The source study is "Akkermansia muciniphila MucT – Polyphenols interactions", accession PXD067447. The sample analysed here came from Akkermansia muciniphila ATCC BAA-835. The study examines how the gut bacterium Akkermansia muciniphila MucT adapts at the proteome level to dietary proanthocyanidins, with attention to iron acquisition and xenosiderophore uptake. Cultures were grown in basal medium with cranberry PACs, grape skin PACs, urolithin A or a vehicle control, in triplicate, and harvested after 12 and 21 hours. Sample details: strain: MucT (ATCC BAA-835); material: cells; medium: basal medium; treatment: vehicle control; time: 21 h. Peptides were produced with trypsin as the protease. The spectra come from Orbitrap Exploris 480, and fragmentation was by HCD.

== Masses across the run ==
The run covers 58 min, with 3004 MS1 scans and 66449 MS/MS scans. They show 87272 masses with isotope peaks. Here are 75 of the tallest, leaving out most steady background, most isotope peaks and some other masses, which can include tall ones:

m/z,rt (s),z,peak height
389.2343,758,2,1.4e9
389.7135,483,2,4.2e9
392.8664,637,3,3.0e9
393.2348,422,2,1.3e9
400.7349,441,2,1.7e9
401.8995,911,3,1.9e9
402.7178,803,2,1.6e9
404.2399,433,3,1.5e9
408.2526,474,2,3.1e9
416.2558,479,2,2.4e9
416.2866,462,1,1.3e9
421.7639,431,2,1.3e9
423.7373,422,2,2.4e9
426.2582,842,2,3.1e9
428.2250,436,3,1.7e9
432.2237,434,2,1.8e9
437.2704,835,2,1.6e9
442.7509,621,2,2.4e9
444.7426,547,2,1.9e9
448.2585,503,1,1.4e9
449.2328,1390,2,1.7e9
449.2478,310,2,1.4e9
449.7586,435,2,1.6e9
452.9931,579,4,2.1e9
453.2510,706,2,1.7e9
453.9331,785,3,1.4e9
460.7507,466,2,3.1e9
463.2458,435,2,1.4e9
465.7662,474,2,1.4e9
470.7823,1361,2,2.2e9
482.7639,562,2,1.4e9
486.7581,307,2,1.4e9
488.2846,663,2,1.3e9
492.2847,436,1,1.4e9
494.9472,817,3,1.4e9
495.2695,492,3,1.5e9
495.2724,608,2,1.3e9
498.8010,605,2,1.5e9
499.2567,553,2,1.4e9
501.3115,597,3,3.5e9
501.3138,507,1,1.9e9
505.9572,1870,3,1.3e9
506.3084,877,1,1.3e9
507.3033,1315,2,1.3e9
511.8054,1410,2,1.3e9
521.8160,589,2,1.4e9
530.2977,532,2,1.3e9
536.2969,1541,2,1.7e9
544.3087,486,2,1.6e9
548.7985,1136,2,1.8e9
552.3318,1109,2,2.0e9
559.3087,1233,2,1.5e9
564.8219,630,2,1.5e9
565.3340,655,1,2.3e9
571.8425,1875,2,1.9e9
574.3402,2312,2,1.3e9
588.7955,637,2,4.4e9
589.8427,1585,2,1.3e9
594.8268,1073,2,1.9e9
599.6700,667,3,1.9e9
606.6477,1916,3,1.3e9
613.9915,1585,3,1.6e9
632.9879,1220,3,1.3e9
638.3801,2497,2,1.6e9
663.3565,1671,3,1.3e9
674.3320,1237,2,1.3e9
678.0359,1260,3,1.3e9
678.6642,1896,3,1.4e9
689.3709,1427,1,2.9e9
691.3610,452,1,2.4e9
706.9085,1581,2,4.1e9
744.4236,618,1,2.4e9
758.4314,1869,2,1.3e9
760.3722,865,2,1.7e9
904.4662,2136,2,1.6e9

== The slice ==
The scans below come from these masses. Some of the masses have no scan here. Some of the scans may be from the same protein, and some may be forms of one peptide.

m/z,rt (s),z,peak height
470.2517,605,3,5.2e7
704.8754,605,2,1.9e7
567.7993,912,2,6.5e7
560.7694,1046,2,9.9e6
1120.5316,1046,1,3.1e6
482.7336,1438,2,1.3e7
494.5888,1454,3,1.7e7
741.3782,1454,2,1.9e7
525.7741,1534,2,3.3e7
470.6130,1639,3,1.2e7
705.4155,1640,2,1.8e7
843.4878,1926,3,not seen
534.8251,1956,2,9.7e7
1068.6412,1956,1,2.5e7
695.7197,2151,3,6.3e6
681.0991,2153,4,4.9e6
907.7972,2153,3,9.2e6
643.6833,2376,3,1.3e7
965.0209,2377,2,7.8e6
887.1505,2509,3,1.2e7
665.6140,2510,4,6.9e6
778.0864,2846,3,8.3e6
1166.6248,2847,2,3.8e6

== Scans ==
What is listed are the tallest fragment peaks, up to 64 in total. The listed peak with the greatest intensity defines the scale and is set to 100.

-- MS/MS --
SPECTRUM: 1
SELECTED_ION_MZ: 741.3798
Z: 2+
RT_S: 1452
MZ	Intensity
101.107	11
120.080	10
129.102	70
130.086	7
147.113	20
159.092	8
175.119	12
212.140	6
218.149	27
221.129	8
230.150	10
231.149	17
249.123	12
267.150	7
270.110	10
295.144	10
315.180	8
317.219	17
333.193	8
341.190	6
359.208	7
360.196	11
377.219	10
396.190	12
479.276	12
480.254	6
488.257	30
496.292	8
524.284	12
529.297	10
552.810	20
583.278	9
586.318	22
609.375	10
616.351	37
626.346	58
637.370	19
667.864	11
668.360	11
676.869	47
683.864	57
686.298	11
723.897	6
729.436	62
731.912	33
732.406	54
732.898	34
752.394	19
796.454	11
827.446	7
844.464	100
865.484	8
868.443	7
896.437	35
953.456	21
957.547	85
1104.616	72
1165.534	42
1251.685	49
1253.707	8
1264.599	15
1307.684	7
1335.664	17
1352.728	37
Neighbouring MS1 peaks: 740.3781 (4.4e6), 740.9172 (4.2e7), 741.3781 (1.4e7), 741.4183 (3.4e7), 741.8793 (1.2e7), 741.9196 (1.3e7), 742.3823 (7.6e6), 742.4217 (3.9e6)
Peptide matches:
#1 DGWGRNPLGPDVAK (very high)
From: 2,3-bisphosphoglycerate-independent phosphoglycerate mutase (gpmI, B2UMU5)
Identified fragments: 147.113 y1 +K, 218.149 y2 +A, 317.219 y3 +V, 529.297 y5 +PD, 586.318 y6 +G, 796.454 y8 +PL, 683.864 y13^2, 686.298 b6, 896.437 b8 +PL, 953.456 b9 +G, 1165.534 b11 +PD, 583.278 b11^2, 1264.599 b12 +V, 129.102 y1-18, 130.086 y1-17, 868.443 a8, 270.110 int. GPD, 101.107 imm K, 159.092 imm W
Further peaks fit a co-eluting peptide: KTFFLDLKQNAR/2 at m/z 740.92, with 175.119 y1, 230.150 b2, 360.196 y3, 377.219 b3, 488.257 y4, 524.284 b4, 616.351 y5, 637.370 b5, 729.436 y6, 752.394 b6, 844.464 y7, 865.484 b7, 957.547 y8, 1104.616 y9, 1251.685 y10, 1352.728 y11

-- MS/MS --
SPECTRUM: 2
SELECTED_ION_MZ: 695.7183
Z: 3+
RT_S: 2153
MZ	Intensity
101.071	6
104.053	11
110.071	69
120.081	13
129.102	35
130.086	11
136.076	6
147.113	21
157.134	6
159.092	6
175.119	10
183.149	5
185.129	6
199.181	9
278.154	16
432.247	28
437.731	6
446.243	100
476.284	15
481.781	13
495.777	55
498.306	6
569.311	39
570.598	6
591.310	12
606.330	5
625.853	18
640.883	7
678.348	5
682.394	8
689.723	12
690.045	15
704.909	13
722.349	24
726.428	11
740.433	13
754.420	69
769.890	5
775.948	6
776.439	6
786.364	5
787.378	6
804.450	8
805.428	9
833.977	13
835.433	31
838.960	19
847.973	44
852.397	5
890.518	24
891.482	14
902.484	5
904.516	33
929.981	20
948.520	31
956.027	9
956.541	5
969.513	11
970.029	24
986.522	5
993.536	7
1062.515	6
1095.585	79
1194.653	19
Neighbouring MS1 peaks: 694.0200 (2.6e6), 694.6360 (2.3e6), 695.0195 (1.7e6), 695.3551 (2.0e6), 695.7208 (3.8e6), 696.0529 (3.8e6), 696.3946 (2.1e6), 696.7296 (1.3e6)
Peptide matches:
#1 RLVEAGQHVFLLMDSITR (high)
From: Transcription termination factor Rho (rho, B2UQ10)
Identified fragments: 175.119 y1 +R, 476.284 y4 +SIT, 591.310 y5 +D, 722.349 y6 +M, 835.433 y7 +L, 948.520 y8 +L, 1095.585 y9 +F, 1194.653 y10 +V, 498.306 b4, 754.420 b7 +AGQ, 891.482 b8 +H, 446.243 b8^2, 495.777 b9^2 +V, 569.311 b10^2 +F, 625.853 b11^2 +L, 682.394 b12^2 +L, 805.428 b14^2 +MD, 437.731 b8-17^2, 726.428 a7, 101.071 imm Q, 104.053 imm M, 110.071 imm H, 120.081 imm F

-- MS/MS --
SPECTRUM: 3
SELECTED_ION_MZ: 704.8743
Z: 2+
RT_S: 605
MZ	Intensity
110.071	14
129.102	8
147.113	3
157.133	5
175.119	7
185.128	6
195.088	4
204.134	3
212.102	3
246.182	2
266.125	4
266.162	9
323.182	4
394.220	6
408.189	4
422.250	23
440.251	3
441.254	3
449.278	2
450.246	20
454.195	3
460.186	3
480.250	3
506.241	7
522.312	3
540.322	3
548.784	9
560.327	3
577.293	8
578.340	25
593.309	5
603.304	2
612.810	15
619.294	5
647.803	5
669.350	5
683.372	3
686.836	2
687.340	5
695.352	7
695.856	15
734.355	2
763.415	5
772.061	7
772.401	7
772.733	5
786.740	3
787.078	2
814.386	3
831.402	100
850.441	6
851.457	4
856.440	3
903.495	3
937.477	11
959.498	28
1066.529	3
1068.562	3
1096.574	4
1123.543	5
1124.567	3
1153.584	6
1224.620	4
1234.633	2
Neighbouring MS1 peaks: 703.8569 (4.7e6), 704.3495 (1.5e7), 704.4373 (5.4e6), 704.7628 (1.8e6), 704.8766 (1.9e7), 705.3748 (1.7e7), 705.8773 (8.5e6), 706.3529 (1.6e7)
Peptide matches:
#1 ALAGHKPVEAMER (very high)
From: Transcription termination factor Rho (rho, B2UQ10)
Identified fragments: 175.119 y1 +R, 506.241 y4 +AME, 734.355 y6 +VE, 831.402 y7 +P, 959.498 y8 +K, 480.250 y8^2, 1096.574 y9 +H, 548.784 y9^2, 1153.584 y10 +G, 577.293 y10^2, 1224.620 y11 +A, 612.810 y11^2, 669.350 y12^2 +L, 185.128 b2 +AL, 450.246 b5 +AGH, 578.340 b6 +K, 903.495 b9 +PVE, 1234.633 b12 +AME, 814.386 y7-17, 560.327 b6-18, 157.133 a2, 422.250 a5, 695.856 p-18^2, 195.088 int. GH, 266.125 int. AGH, 266.162 int. HK, 323.182 int. GHK, 394.220 int. AGHK, 110.071 imm H
Further peaks fit a co-eluting peptide: LGNGESSGLGKTCGK/2 at m/z 704.35, with 147.113 y1, 204.134 y2, 408.189 y4, 593.309 y6, 763.415 y8, 850.441 y9, 937.477 y10, 1123.543 y12

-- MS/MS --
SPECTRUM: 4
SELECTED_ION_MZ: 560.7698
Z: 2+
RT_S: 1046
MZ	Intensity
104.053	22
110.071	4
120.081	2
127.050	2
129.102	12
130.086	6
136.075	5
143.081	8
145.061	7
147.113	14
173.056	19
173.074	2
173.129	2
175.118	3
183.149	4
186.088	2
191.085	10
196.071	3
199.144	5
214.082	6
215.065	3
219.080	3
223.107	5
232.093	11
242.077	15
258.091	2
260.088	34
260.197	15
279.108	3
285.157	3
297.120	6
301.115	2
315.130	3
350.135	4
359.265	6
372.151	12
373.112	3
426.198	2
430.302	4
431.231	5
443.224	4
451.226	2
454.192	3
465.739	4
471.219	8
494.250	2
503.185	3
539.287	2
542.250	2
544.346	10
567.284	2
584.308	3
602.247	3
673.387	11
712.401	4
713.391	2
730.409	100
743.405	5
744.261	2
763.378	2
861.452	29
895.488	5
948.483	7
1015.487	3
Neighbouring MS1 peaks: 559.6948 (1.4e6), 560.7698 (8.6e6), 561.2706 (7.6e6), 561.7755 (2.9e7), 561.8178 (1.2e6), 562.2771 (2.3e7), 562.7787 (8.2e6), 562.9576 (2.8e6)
Peptide matches:
#1 DGSMGENAVLK (very high)
From: 2,3-bisphosphoglycerate-independent phosphoglycerate mutase (gpmI, B2UMU5)
Identified fragments: 147.113 y1 +K, 260.197 y2 +L, 359.265 y3 +V, 430.302 y4 +A, 544.346 y5 +N, 673.387 y6 +E, 730.409 y7 +G, 861.452 y8 +M, 431.231 y8^2, 948.483 y9 +S, 173.056 b2 +DG, 260.088 b3 +S, 129.102 y1-18, 130.086 y1-17, 712.401 y7-18, 465.739 y9-18^2, 494.250 y10-18^2, 242.077 b3-18, 744.261 b8-18, 145.061 a2, 232.093 a3, 186.088 int. NA, 191.085 int. SM-28, 219.080 int. SM, 285.157 int. NAV, 297.120 int. ENA-18, 301.115 int. GEN, 315.130 int. ENA, 372.151 int. GENA, 104.053 imm M

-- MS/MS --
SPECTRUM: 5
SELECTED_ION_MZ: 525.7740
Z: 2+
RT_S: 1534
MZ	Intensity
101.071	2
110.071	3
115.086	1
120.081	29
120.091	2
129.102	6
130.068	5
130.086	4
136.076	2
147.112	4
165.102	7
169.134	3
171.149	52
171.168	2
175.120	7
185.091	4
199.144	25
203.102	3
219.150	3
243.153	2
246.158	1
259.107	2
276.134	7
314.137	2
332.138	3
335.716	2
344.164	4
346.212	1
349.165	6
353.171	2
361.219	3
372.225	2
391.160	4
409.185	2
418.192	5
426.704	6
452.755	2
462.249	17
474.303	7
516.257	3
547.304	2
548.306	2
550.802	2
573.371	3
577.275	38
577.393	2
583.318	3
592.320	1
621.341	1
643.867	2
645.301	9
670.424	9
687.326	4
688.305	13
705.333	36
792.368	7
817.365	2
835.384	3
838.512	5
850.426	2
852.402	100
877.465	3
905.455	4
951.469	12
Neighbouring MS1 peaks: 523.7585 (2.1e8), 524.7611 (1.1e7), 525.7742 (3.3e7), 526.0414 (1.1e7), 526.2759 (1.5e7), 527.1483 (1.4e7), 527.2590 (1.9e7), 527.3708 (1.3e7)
Peptide matches:
#1 VVFQDLC[Propionamide]R (moderate)
From: 2,3-bisphosphoglycerate-independent phosphoglycerate mutase (gpmI, B2UMU5), if the peptide is right
Identified fragments: 175.120 y1 +R, 349.165 y2 +C[Propionamide], 462.249 y3 +L, 577.275 y4 +D, 705.333 y5 +Q, 353.171 y5^2, 852.402 y6 +F, 426.704 y6^2, 951.469 y7 +V, 199.144 b2 +VV, 346.212 b3 +F, 332.138 y2-17, 687.326 y5-18, 688.305 y5-17, 344.164 y5-18^2, 835.384 y6-17, 418.192 y6-17^2, 171.149 a2, 276.134 int. FQ, 391.160 int. FQD, 101.071 imm Q, 120.081 imm F

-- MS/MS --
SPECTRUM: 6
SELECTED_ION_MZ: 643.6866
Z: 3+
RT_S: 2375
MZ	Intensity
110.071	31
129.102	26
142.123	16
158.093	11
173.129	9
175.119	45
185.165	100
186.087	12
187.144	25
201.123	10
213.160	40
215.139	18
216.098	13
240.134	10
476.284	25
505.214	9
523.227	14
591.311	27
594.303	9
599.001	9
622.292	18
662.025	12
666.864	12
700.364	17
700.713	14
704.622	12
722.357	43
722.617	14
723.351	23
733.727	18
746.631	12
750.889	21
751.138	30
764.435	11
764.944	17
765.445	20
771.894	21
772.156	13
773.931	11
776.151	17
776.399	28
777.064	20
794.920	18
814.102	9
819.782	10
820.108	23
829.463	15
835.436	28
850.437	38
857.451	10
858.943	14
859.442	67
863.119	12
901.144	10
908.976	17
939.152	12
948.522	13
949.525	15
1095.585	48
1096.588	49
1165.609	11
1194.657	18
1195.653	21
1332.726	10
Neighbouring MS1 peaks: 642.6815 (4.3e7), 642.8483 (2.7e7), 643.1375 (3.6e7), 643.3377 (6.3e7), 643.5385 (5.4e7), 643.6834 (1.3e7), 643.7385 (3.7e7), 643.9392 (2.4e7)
Relative to scan 2, the neutral mass is about 156.10 Da lighter. The peaks in common include that scan's y1, y4, y5, y6, y7, y8, y9 and y10.
Peptide matches:
#1 LVEAGQHVFLLMDSITR (high)
From: Transcription termination factor Rho (rho, B2UQ10)
Identified fragments: 175.119 y1 +R, 476.284 y4 +SIT, 591.311 y5 +D, 722.357 y6 +M, 835.436 y7 +L, 948.522 y8 +L, 1095.585 y9 +F, 1194.657 y10 +V, 858.943 y15^2, 213.160 b2 +LV, 158.093 y1-17, 185.165 a2, 110.071 imm H, 949.525 y8+i, 1096.588 y9+i, 1195.653 y10+i

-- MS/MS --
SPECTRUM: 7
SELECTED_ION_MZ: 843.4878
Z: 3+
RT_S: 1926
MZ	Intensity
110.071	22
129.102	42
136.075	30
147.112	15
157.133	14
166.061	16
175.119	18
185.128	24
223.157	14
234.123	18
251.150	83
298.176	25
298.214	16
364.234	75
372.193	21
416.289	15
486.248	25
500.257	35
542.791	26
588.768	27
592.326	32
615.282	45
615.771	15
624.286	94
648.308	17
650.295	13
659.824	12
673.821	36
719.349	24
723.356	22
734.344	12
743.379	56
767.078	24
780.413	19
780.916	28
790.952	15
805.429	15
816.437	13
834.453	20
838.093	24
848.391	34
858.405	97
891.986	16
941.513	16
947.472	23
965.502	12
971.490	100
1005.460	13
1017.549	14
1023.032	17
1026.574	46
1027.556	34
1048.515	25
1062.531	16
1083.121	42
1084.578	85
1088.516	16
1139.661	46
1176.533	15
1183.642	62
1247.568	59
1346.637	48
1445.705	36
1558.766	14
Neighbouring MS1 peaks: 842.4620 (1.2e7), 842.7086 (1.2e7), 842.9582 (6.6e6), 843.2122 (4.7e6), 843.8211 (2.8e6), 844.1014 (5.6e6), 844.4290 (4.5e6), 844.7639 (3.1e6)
Peptide matches:
#1 LHLLGLVSDGGVHSHINHLIGIVK (high)
From: 2,3-bisphosphoglycerate-independent phosphoglycerate mutase (gpmI, B2UMU5)
Identified fragments: 147.112 y1 +K, 416.289 y4 +GIV, 790.952 y15^2, 891.986 y17^2 +SD, 941.513 y18^2 +V, 1026.574 y20^2 +GL, 1083.121 y21^2 +L, 1139.661 y22^2 +L, 251.150 b2 +LH, 364.234 b3 +L, 129.102 y1-18, 1017.549 y20-18^2, 223.157 a2, 110.071 imm H
Further peaks fit a co-eluting peptide: DDGSVLRFDGNAVVIIDKDNNPR/3 at m/z 843.76, with 175.119 y1, 500.257 y4, 615.282 y5, 743.379 y6, 858.405 y7, 971.490 y8, 1005.460 b9, 1084.578 y9, 1176.533 b11, 1183.642 y10, 1247.568 b12, 1346.637 b13, 1445.705 b14

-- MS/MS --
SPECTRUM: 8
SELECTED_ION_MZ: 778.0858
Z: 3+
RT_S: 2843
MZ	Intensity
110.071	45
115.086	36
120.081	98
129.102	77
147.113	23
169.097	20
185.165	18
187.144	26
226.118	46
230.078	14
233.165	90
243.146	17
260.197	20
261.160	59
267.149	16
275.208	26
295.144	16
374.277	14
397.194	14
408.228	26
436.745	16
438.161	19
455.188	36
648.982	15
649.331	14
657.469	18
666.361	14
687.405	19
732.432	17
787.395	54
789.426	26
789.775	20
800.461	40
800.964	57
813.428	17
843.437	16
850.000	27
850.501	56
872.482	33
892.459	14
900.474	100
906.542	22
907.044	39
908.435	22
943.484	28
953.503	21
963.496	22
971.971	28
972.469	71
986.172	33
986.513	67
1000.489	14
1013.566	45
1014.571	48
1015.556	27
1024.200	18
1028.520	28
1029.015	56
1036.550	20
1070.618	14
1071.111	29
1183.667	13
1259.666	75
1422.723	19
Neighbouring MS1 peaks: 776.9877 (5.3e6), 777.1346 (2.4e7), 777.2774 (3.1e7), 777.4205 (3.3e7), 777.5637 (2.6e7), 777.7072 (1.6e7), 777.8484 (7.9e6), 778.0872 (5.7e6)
Peptide matches:
#1 FLFFLNKYPSNTQMLLDLK (high)
From: Transcription termination factor Rho (rho, B2UQ10)
Identified fragments: 147.113 y1 +K, 260.197 y2 +L, 732.432 y6, 1259.666 y11, 1422.723 y12 +Y, 1036.550 y17^2, 261.160 b2 +FL, 408.228 b3 +F, 129.102 y1-18, 1028.520 b17-17^2, 233.165 a2, 120.081 imm F, 1029.015 b17-17^2+i

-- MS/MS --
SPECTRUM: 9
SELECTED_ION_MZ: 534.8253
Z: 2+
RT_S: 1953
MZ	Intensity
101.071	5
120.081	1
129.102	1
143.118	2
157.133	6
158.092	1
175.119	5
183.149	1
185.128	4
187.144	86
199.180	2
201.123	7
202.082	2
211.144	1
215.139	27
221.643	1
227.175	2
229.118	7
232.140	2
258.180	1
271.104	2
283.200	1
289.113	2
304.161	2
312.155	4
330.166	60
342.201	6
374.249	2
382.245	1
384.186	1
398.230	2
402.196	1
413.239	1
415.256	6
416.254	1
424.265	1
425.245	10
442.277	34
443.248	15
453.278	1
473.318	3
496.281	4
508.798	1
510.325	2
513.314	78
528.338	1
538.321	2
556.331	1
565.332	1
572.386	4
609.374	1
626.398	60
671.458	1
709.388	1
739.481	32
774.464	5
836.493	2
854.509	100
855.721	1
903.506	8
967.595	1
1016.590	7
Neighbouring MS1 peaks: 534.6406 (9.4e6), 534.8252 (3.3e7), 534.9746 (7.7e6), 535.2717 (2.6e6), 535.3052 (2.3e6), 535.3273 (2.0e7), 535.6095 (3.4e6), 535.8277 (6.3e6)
Peptide matches:
#1 TLDLIAPIGR (very high)
From: Transcription termination factor Rho (rho, B2UQ10)
Identified fragments: 175.119 y1 +R, 232.140 y2 +G, 442.277 y4 +PI, 513.314 y5 +A, 626.398 y6 +I, 739.481 y7 +L, 854.509 y8 +D, 967.595 y9 +L, 215.139 b2 +TL, 330.166 b3 +D, 443.248 b4 +L, 556.331 b5 +I, 158.092 y1-17, 424.265 y4-18, 609.374 y6-17, 836.493 y8-18, 312.155 b3-18, 538.321 b5-18, 187.144 a2, 415.256 a4, 528.338 a5, 183.149 int. PI-28, 199.180 int. LI-28, 201.123 int. LD-28, 211.144 int. PI, 227.175 int. LI, 229.118 int. LD, 342.201 int. LDL, 413.239 int. DLIA
Further peaks fit a co-eluting peptide: LASNSLLECVVVAKR/3 at m/z 534.64, with 185.128 b2, 374.249 y3, 473.318 y4, 572.386 y5, 671.458 y6, 774.464 y7, 903.506 y8, 1016.590 y9

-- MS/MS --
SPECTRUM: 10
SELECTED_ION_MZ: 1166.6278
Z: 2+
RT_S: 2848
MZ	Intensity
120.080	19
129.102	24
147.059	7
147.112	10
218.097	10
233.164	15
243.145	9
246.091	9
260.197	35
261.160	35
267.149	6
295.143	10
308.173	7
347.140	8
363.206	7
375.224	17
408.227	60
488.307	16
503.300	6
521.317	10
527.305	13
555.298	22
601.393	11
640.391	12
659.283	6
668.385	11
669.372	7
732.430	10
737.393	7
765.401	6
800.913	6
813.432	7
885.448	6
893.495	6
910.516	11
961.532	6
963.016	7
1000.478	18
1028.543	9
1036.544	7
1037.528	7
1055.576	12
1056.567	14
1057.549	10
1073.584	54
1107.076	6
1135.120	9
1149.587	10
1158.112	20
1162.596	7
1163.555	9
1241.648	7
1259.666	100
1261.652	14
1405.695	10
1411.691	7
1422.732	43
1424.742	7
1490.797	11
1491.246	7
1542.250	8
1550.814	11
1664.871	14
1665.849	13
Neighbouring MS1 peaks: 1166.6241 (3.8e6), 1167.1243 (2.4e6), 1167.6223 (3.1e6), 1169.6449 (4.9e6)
The same neutral mass as scan 8, at another charge and at about the same time. Shared peaks include that scan's b2, b3, y1, y2, y6, y11, y12 and y17^2.
Peptide matches:
#1 FLFFLNKYPSNTQMLLDLK (very high)
From: Transcription termination factor Rho (rho, B2UQ10)
Identified fragments: 147.112 y1 +K, 260.197 y2 +L, 375.224 y3 +D, 488.307 y4 +L, 601.393 y5 +L, 732.430 y6 +M, 961.532 y8 +TQ, 1259.666 y11 +PSN, 1422.732 y12 +Y, 1550.814 y13 +K, 1664.871 y14 +N, 963.016 y16^2 +FL, 1036.544 y17^2 +F, 261.160 b2 +FL, 408.227 b3 +F, 555.298 b4 +F, 668.385 b5 +L, 910.516 b7 +NK, 1073.584 b8 +Y, 800.913 b13^2, 129.102 y1-18, 1241.648 y11-18, 1405.695 y12-17, 243.145 b2-18, 765.401 b6-17, 893.495 b7-17, 1055.576 b8-18, 1056.567 b8-17, 233.164 a2, 527.305 a4, 1158.112 p-17^2, 267.149 int. FF-28, 295.143 int. FF, 503.300 int. FLNK, 659.283 int. PSNTQM, 120.080 imm F

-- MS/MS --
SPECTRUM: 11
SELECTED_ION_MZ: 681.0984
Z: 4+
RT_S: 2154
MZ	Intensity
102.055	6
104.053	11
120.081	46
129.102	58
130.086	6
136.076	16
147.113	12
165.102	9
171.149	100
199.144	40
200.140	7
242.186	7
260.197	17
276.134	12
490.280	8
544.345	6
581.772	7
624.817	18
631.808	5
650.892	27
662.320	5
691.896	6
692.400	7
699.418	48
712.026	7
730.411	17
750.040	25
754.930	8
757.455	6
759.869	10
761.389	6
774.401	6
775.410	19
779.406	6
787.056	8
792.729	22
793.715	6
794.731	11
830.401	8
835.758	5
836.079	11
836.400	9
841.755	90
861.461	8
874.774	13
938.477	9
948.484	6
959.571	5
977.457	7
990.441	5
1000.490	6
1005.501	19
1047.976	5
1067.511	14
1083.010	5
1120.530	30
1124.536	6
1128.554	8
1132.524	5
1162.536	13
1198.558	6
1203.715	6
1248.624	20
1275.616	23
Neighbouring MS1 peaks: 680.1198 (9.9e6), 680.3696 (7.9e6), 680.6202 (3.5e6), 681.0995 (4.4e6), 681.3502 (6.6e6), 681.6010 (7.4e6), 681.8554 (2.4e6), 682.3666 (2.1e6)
Compared with scan 4, this peptide measures about 1600.84 Da heavier. Shared peaks include that scan's y1, y2, y5, y7 and y9.
Peptide matches:
#1 VVFQDLCRVDNAIKDGSMGENAVLK (very high)
From: 2,3-bisphosphoglycerate-independent phosphoglycerate mutase (gpmI, B2UMU5)
Identified fragments: 147.113 y1 +K, 260.197 y2 +L, 544.345 y5 +NAV, 730.411 y7 +GE, 948.484 y9 +SM, 1005.501 y10 +G, 1120.530 y11 +D, 1248.624 y12 +K, 624.817 y12^2, 750.040 y21^3, 792.729 y22^3 +Q, 841.755 y23^3 +F, 874.774 y24^3 +V, 199.144 b2 +VV, 129.102 y1-18, 130.086 y1-17, 242.186 y2-18, 171.149 a2, 276.134 int. FQ, 102.055 imm E, 104.053 imm M, 120.081 imm F
Further peaks fit a co-eluting peptide: YRVDGALYEMQPPPVHLSVPVISR/4 at m/z 681.62, with 757.455 y7, 775.410 b7, 938.477 b8, 1067.511 b9, 1198.558 b10, 1203.715 y11

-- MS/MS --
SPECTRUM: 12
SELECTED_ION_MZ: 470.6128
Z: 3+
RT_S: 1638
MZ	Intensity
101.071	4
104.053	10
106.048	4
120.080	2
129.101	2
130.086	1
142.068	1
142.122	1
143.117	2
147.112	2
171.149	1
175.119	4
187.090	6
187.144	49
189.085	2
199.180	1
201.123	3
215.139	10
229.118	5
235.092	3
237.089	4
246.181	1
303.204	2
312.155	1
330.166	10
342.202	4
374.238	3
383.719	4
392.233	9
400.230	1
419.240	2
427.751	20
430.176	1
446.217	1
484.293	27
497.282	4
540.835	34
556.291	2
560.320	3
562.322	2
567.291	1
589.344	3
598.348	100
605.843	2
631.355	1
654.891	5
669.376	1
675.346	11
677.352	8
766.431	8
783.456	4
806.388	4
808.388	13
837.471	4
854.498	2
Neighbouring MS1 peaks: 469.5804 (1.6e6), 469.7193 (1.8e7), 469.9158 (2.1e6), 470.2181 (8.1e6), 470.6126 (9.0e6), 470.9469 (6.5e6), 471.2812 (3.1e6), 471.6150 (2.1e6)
Compared with scan 9, the neutral mass is about 341.18 Da heavier. The peaks in common include scan 9's b2, b3 and y1. Moved by the same mass: that scan's y4 to 783.456 (y7 here), y5 to 854.498 (y8 here).
Peptide matches:
#1 TLDLIAPIGRGQR (very high)
From: Transcription termination factor Rho (rho, B2UQ10)
Identified fragments: 175.119 y1 +R, 783.456 y7, 392.233 y7^2, 854.498 y8 +A, 427.751 y8^2, 484.293 y9^2 +I, 540.835 y10^2 +L, 598.348 y11^2 +D, 654.891 y12^2 +L, 215.139 b2 +TL, 330.166 b3 +D, 556.291 y5-17, 669.376 y6-17, 766.431 y7-17, 383.719 y7-17^2, 837.471 y8-17, 419.240 y8-17^2, 589.344 y11-18^2, 312.155 b3-18, 187.144 a2, 201.123 int. LD-28, 229.118 int. LD, 342.202 int. LDL, 101.071 imm Q
Further peaks fit a co-eluting peptide: MMDWAGVK/2 at m/z 469.22, with 147.112 y1, 246.181 y2, 303.204 y3, 374.238 y4, 560.320 y5, 675.346 y6, 806.388 y7

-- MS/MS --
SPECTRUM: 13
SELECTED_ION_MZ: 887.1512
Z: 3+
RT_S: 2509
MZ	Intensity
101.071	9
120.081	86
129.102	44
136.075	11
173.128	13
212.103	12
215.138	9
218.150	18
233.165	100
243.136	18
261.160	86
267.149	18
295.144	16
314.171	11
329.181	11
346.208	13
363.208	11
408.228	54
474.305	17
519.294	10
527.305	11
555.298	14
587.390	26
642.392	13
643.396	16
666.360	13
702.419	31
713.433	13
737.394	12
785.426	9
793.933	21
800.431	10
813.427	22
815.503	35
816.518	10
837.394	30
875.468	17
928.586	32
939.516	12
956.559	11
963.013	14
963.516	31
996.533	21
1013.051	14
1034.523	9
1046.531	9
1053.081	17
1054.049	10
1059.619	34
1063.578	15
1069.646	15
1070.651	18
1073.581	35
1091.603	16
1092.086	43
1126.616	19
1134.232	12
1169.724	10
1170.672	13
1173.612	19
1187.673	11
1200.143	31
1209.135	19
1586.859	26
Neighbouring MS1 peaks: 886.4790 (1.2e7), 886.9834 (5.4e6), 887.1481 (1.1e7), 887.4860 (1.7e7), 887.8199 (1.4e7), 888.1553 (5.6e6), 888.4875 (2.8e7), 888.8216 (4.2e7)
Relative to scan 10, this peptide measures about 327.19 Da heavier. Recurring here: that scan's b2, b3, b4 and b8. Moved by the same mass: that scan's y1 to 474.305 (y4 here), y2 to 587.390 (y5 here), y3 to 702.419 (y6 here), y4 to 815.503 (y7 here), y5 to 928.586 (y8 here).
Peptide matches:
#1 FLFFLNKYPSNTQMLLDLKQKA (very high)
From: Transcription termination factor Rho (rho, B2UQ10)
Identified fragments: 218.150 y2 +KA, 346.208 y3 +Q, 474.305 y4 +K, 587.390 y5 +L, 702.419 y6 +D, 815.503 y7 +L, 928.586 y8 +L, 1059.619 y9 +M, 1187.673 y10 +Q, 1586.859 y14, 793.933 y14^2, 875.468 y15^2 +Y, 939.516 y16^2 +K, 996.533 y17^2 +N, 1053.081 y18^2 +L, 1126.616 y19^2 +F, 1200.143 y20^2 +F, 800.431 y20^3, 261.160 b2 +FL, 408.228 b3 +F, 555.298 b4 +F, 1073.581 b8, 329.181 y3-17, 1170.672 y10-17, 785.426 y14-17^2, 233.165 a2, 527.305 a4, 267.149 int. FF-28, 295.144 int. FF, 519.294 int. LNKY, 101.071 imm Q, 120.081 imm F, 136.075 imm Y

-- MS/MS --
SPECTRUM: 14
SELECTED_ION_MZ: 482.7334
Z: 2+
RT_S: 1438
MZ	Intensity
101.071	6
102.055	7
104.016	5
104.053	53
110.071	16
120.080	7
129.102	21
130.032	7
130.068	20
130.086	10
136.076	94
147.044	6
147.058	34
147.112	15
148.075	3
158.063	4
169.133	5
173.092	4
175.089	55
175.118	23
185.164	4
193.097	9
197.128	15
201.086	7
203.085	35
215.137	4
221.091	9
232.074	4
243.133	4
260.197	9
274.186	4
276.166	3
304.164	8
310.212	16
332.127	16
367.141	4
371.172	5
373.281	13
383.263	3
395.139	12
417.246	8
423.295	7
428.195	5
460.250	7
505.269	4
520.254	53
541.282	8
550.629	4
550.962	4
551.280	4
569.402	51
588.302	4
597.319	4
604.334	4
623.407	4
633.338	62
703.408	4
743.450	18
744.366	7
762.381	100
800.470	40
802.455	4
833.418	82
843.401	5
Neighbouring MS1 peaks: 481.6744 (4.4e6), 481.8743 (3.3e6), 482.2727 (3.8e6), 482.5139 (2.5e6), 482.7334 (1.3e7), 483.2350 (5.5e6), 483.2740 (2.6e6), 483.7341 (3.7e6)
Peptide matches:
#1 MAELCIER (very high)
From: Transcription termination factor Rho (rho, B2UQ10)
Identified fragments: 175.118 y1 +R, 304.164 y2 +E, 417.246 y3 +I, 520.254 y4 +C, 633.338 y5 +L, 762.381 y6 +E, 833.418 y7 +A, 203.085 b2 +MA, 332.127 b3 +E, 744.366 y6-18, 175.089 a2, 173.092 int. AE-28, 201.086 int. AE, 215.137 int. EL-28, 243.133 int. EL, 102.055 imm E, 104.053 imm M

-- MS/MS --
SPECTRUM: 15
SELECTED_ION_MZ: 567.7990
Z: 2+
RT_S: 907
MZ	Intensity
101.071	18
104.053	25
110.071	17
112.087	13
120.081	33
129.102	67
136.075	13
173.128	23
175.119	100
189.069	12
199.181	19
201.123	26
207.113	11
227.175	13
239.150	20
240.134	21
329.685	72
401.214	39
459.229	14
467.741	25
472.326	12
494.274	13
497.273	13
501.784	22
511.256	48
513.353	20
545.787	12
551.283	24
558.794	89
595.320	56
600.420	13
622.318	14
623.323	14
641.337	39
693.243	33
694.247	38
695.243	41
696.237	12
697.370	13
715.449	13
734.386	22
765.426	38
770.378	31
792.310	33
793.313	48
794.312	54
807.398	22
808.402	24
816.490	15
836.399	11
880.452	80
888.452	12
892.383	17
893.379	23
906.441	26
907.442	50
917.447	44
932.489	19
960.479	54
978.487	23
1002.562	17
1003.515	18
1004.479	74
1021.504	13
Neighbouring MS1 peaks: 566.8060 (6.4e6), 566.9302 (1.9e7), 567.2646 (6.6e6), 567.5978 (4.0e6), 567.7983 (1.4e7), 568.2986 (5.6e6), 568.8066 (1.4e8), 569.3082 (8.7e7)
Peptide matches:
#1 ISFETRPER (very high)
From: Transcription termination factor Rho (rho, B2UQ10)
Identified fragments: 175.119 y1 +R, 401.214 y3 +PE, 329.685 y5^2 +TR, 467.741 y7^2 +FE, 1021.504 y8 +S, 511.256 y8^2, 201.123 b2 +IS, 734.386 b6, 960.479 b8 +PE, 641.337 y5-17, 770.378 y6-17, 917.447 y7-17, 1004.479 y8-17, 459.229 b4-18, 173.128 a2, 932.489 a8, 558.794 p-18^2, 112.087 imm R-17, 120.081 imm F

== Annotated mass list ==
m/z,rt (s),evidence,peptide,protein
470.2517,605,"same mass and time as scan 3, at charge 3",ALAGHKPVEAMER,rho
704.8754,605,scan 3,ALAGHKPVEAMER,rho
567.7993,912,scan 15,ISFETRPER,rho
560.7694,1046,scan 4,DGSMGENAVLK,gpmI
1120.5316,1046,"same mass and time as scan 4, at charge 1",DGSMGENAVLK,gpmI
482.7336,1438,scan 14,MAELCIER,rho
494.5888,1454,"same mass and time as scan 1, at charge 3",DGWGRNPLGPDVAK,gpmI
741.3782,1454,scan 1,DGWGRNPLGPDVAK,gpmI
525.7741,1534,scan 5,VVFQDLC[Propionamide]R (uncertain),"gpmI, if the peptide is right"
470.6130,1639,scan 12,TLDLIAPIGRGQR,rho
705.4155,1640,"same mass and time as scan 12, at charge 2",TLDLIAPIGRGQR,rho
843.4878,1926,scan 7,LHLLGLVSDGGVHSHINHLIGIVK,gpmI
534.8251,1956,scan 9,TLDLIAPIGR,rho
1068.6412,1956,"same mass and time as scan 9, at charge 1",TLDLIAPIGR,rho
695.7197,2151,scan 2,RLVEAGQHVFLLMDSITR,rho
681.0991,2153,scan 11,VVFQDLCRVDNAIKDGSMGENAVLK,gpmI
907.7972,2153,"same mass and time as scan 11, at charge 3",VVFQDLCRVDNAIKDGSMGENAVLK,gpmI
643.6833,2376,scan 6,LVEAGQHVFLLMDSITR,rho
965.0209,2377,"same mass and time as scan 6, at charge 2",LVEAGQHVFLLMDSITR,rho
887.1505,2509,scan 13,FLFFLNKYPSNTQMLLDLKQKA,rho
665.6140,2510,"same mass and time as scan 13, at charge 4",FLFFLNKYPSNTQMLLDLKQKA,rho
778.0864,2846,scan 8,FLFFLNKYPSNTQMLLDLK,rho
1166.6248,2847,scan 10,FLFFLNKYPSNTQMLLDLK,rho

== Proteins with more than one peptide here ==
- Scans 1, 4, 7 and 11: 4 peptides of 2,3-bisphosphoglycerate-independent phosphoglycerate mutase (gpmI, B2UMU5). These scans cover residues 13-26, 81-105 and 116-139 of its 514 residues. Scan 5 may belong here too.
- Scans 2, 3, 6, 8, 9, 10, 12, 13, 14 and 15: 9 peptides of Transcription termination factor Rho (rho, B2UQ10). These scans cover residues 385-393, 398-410, 481-488, 491-508 and 625-659 of its 659 residues.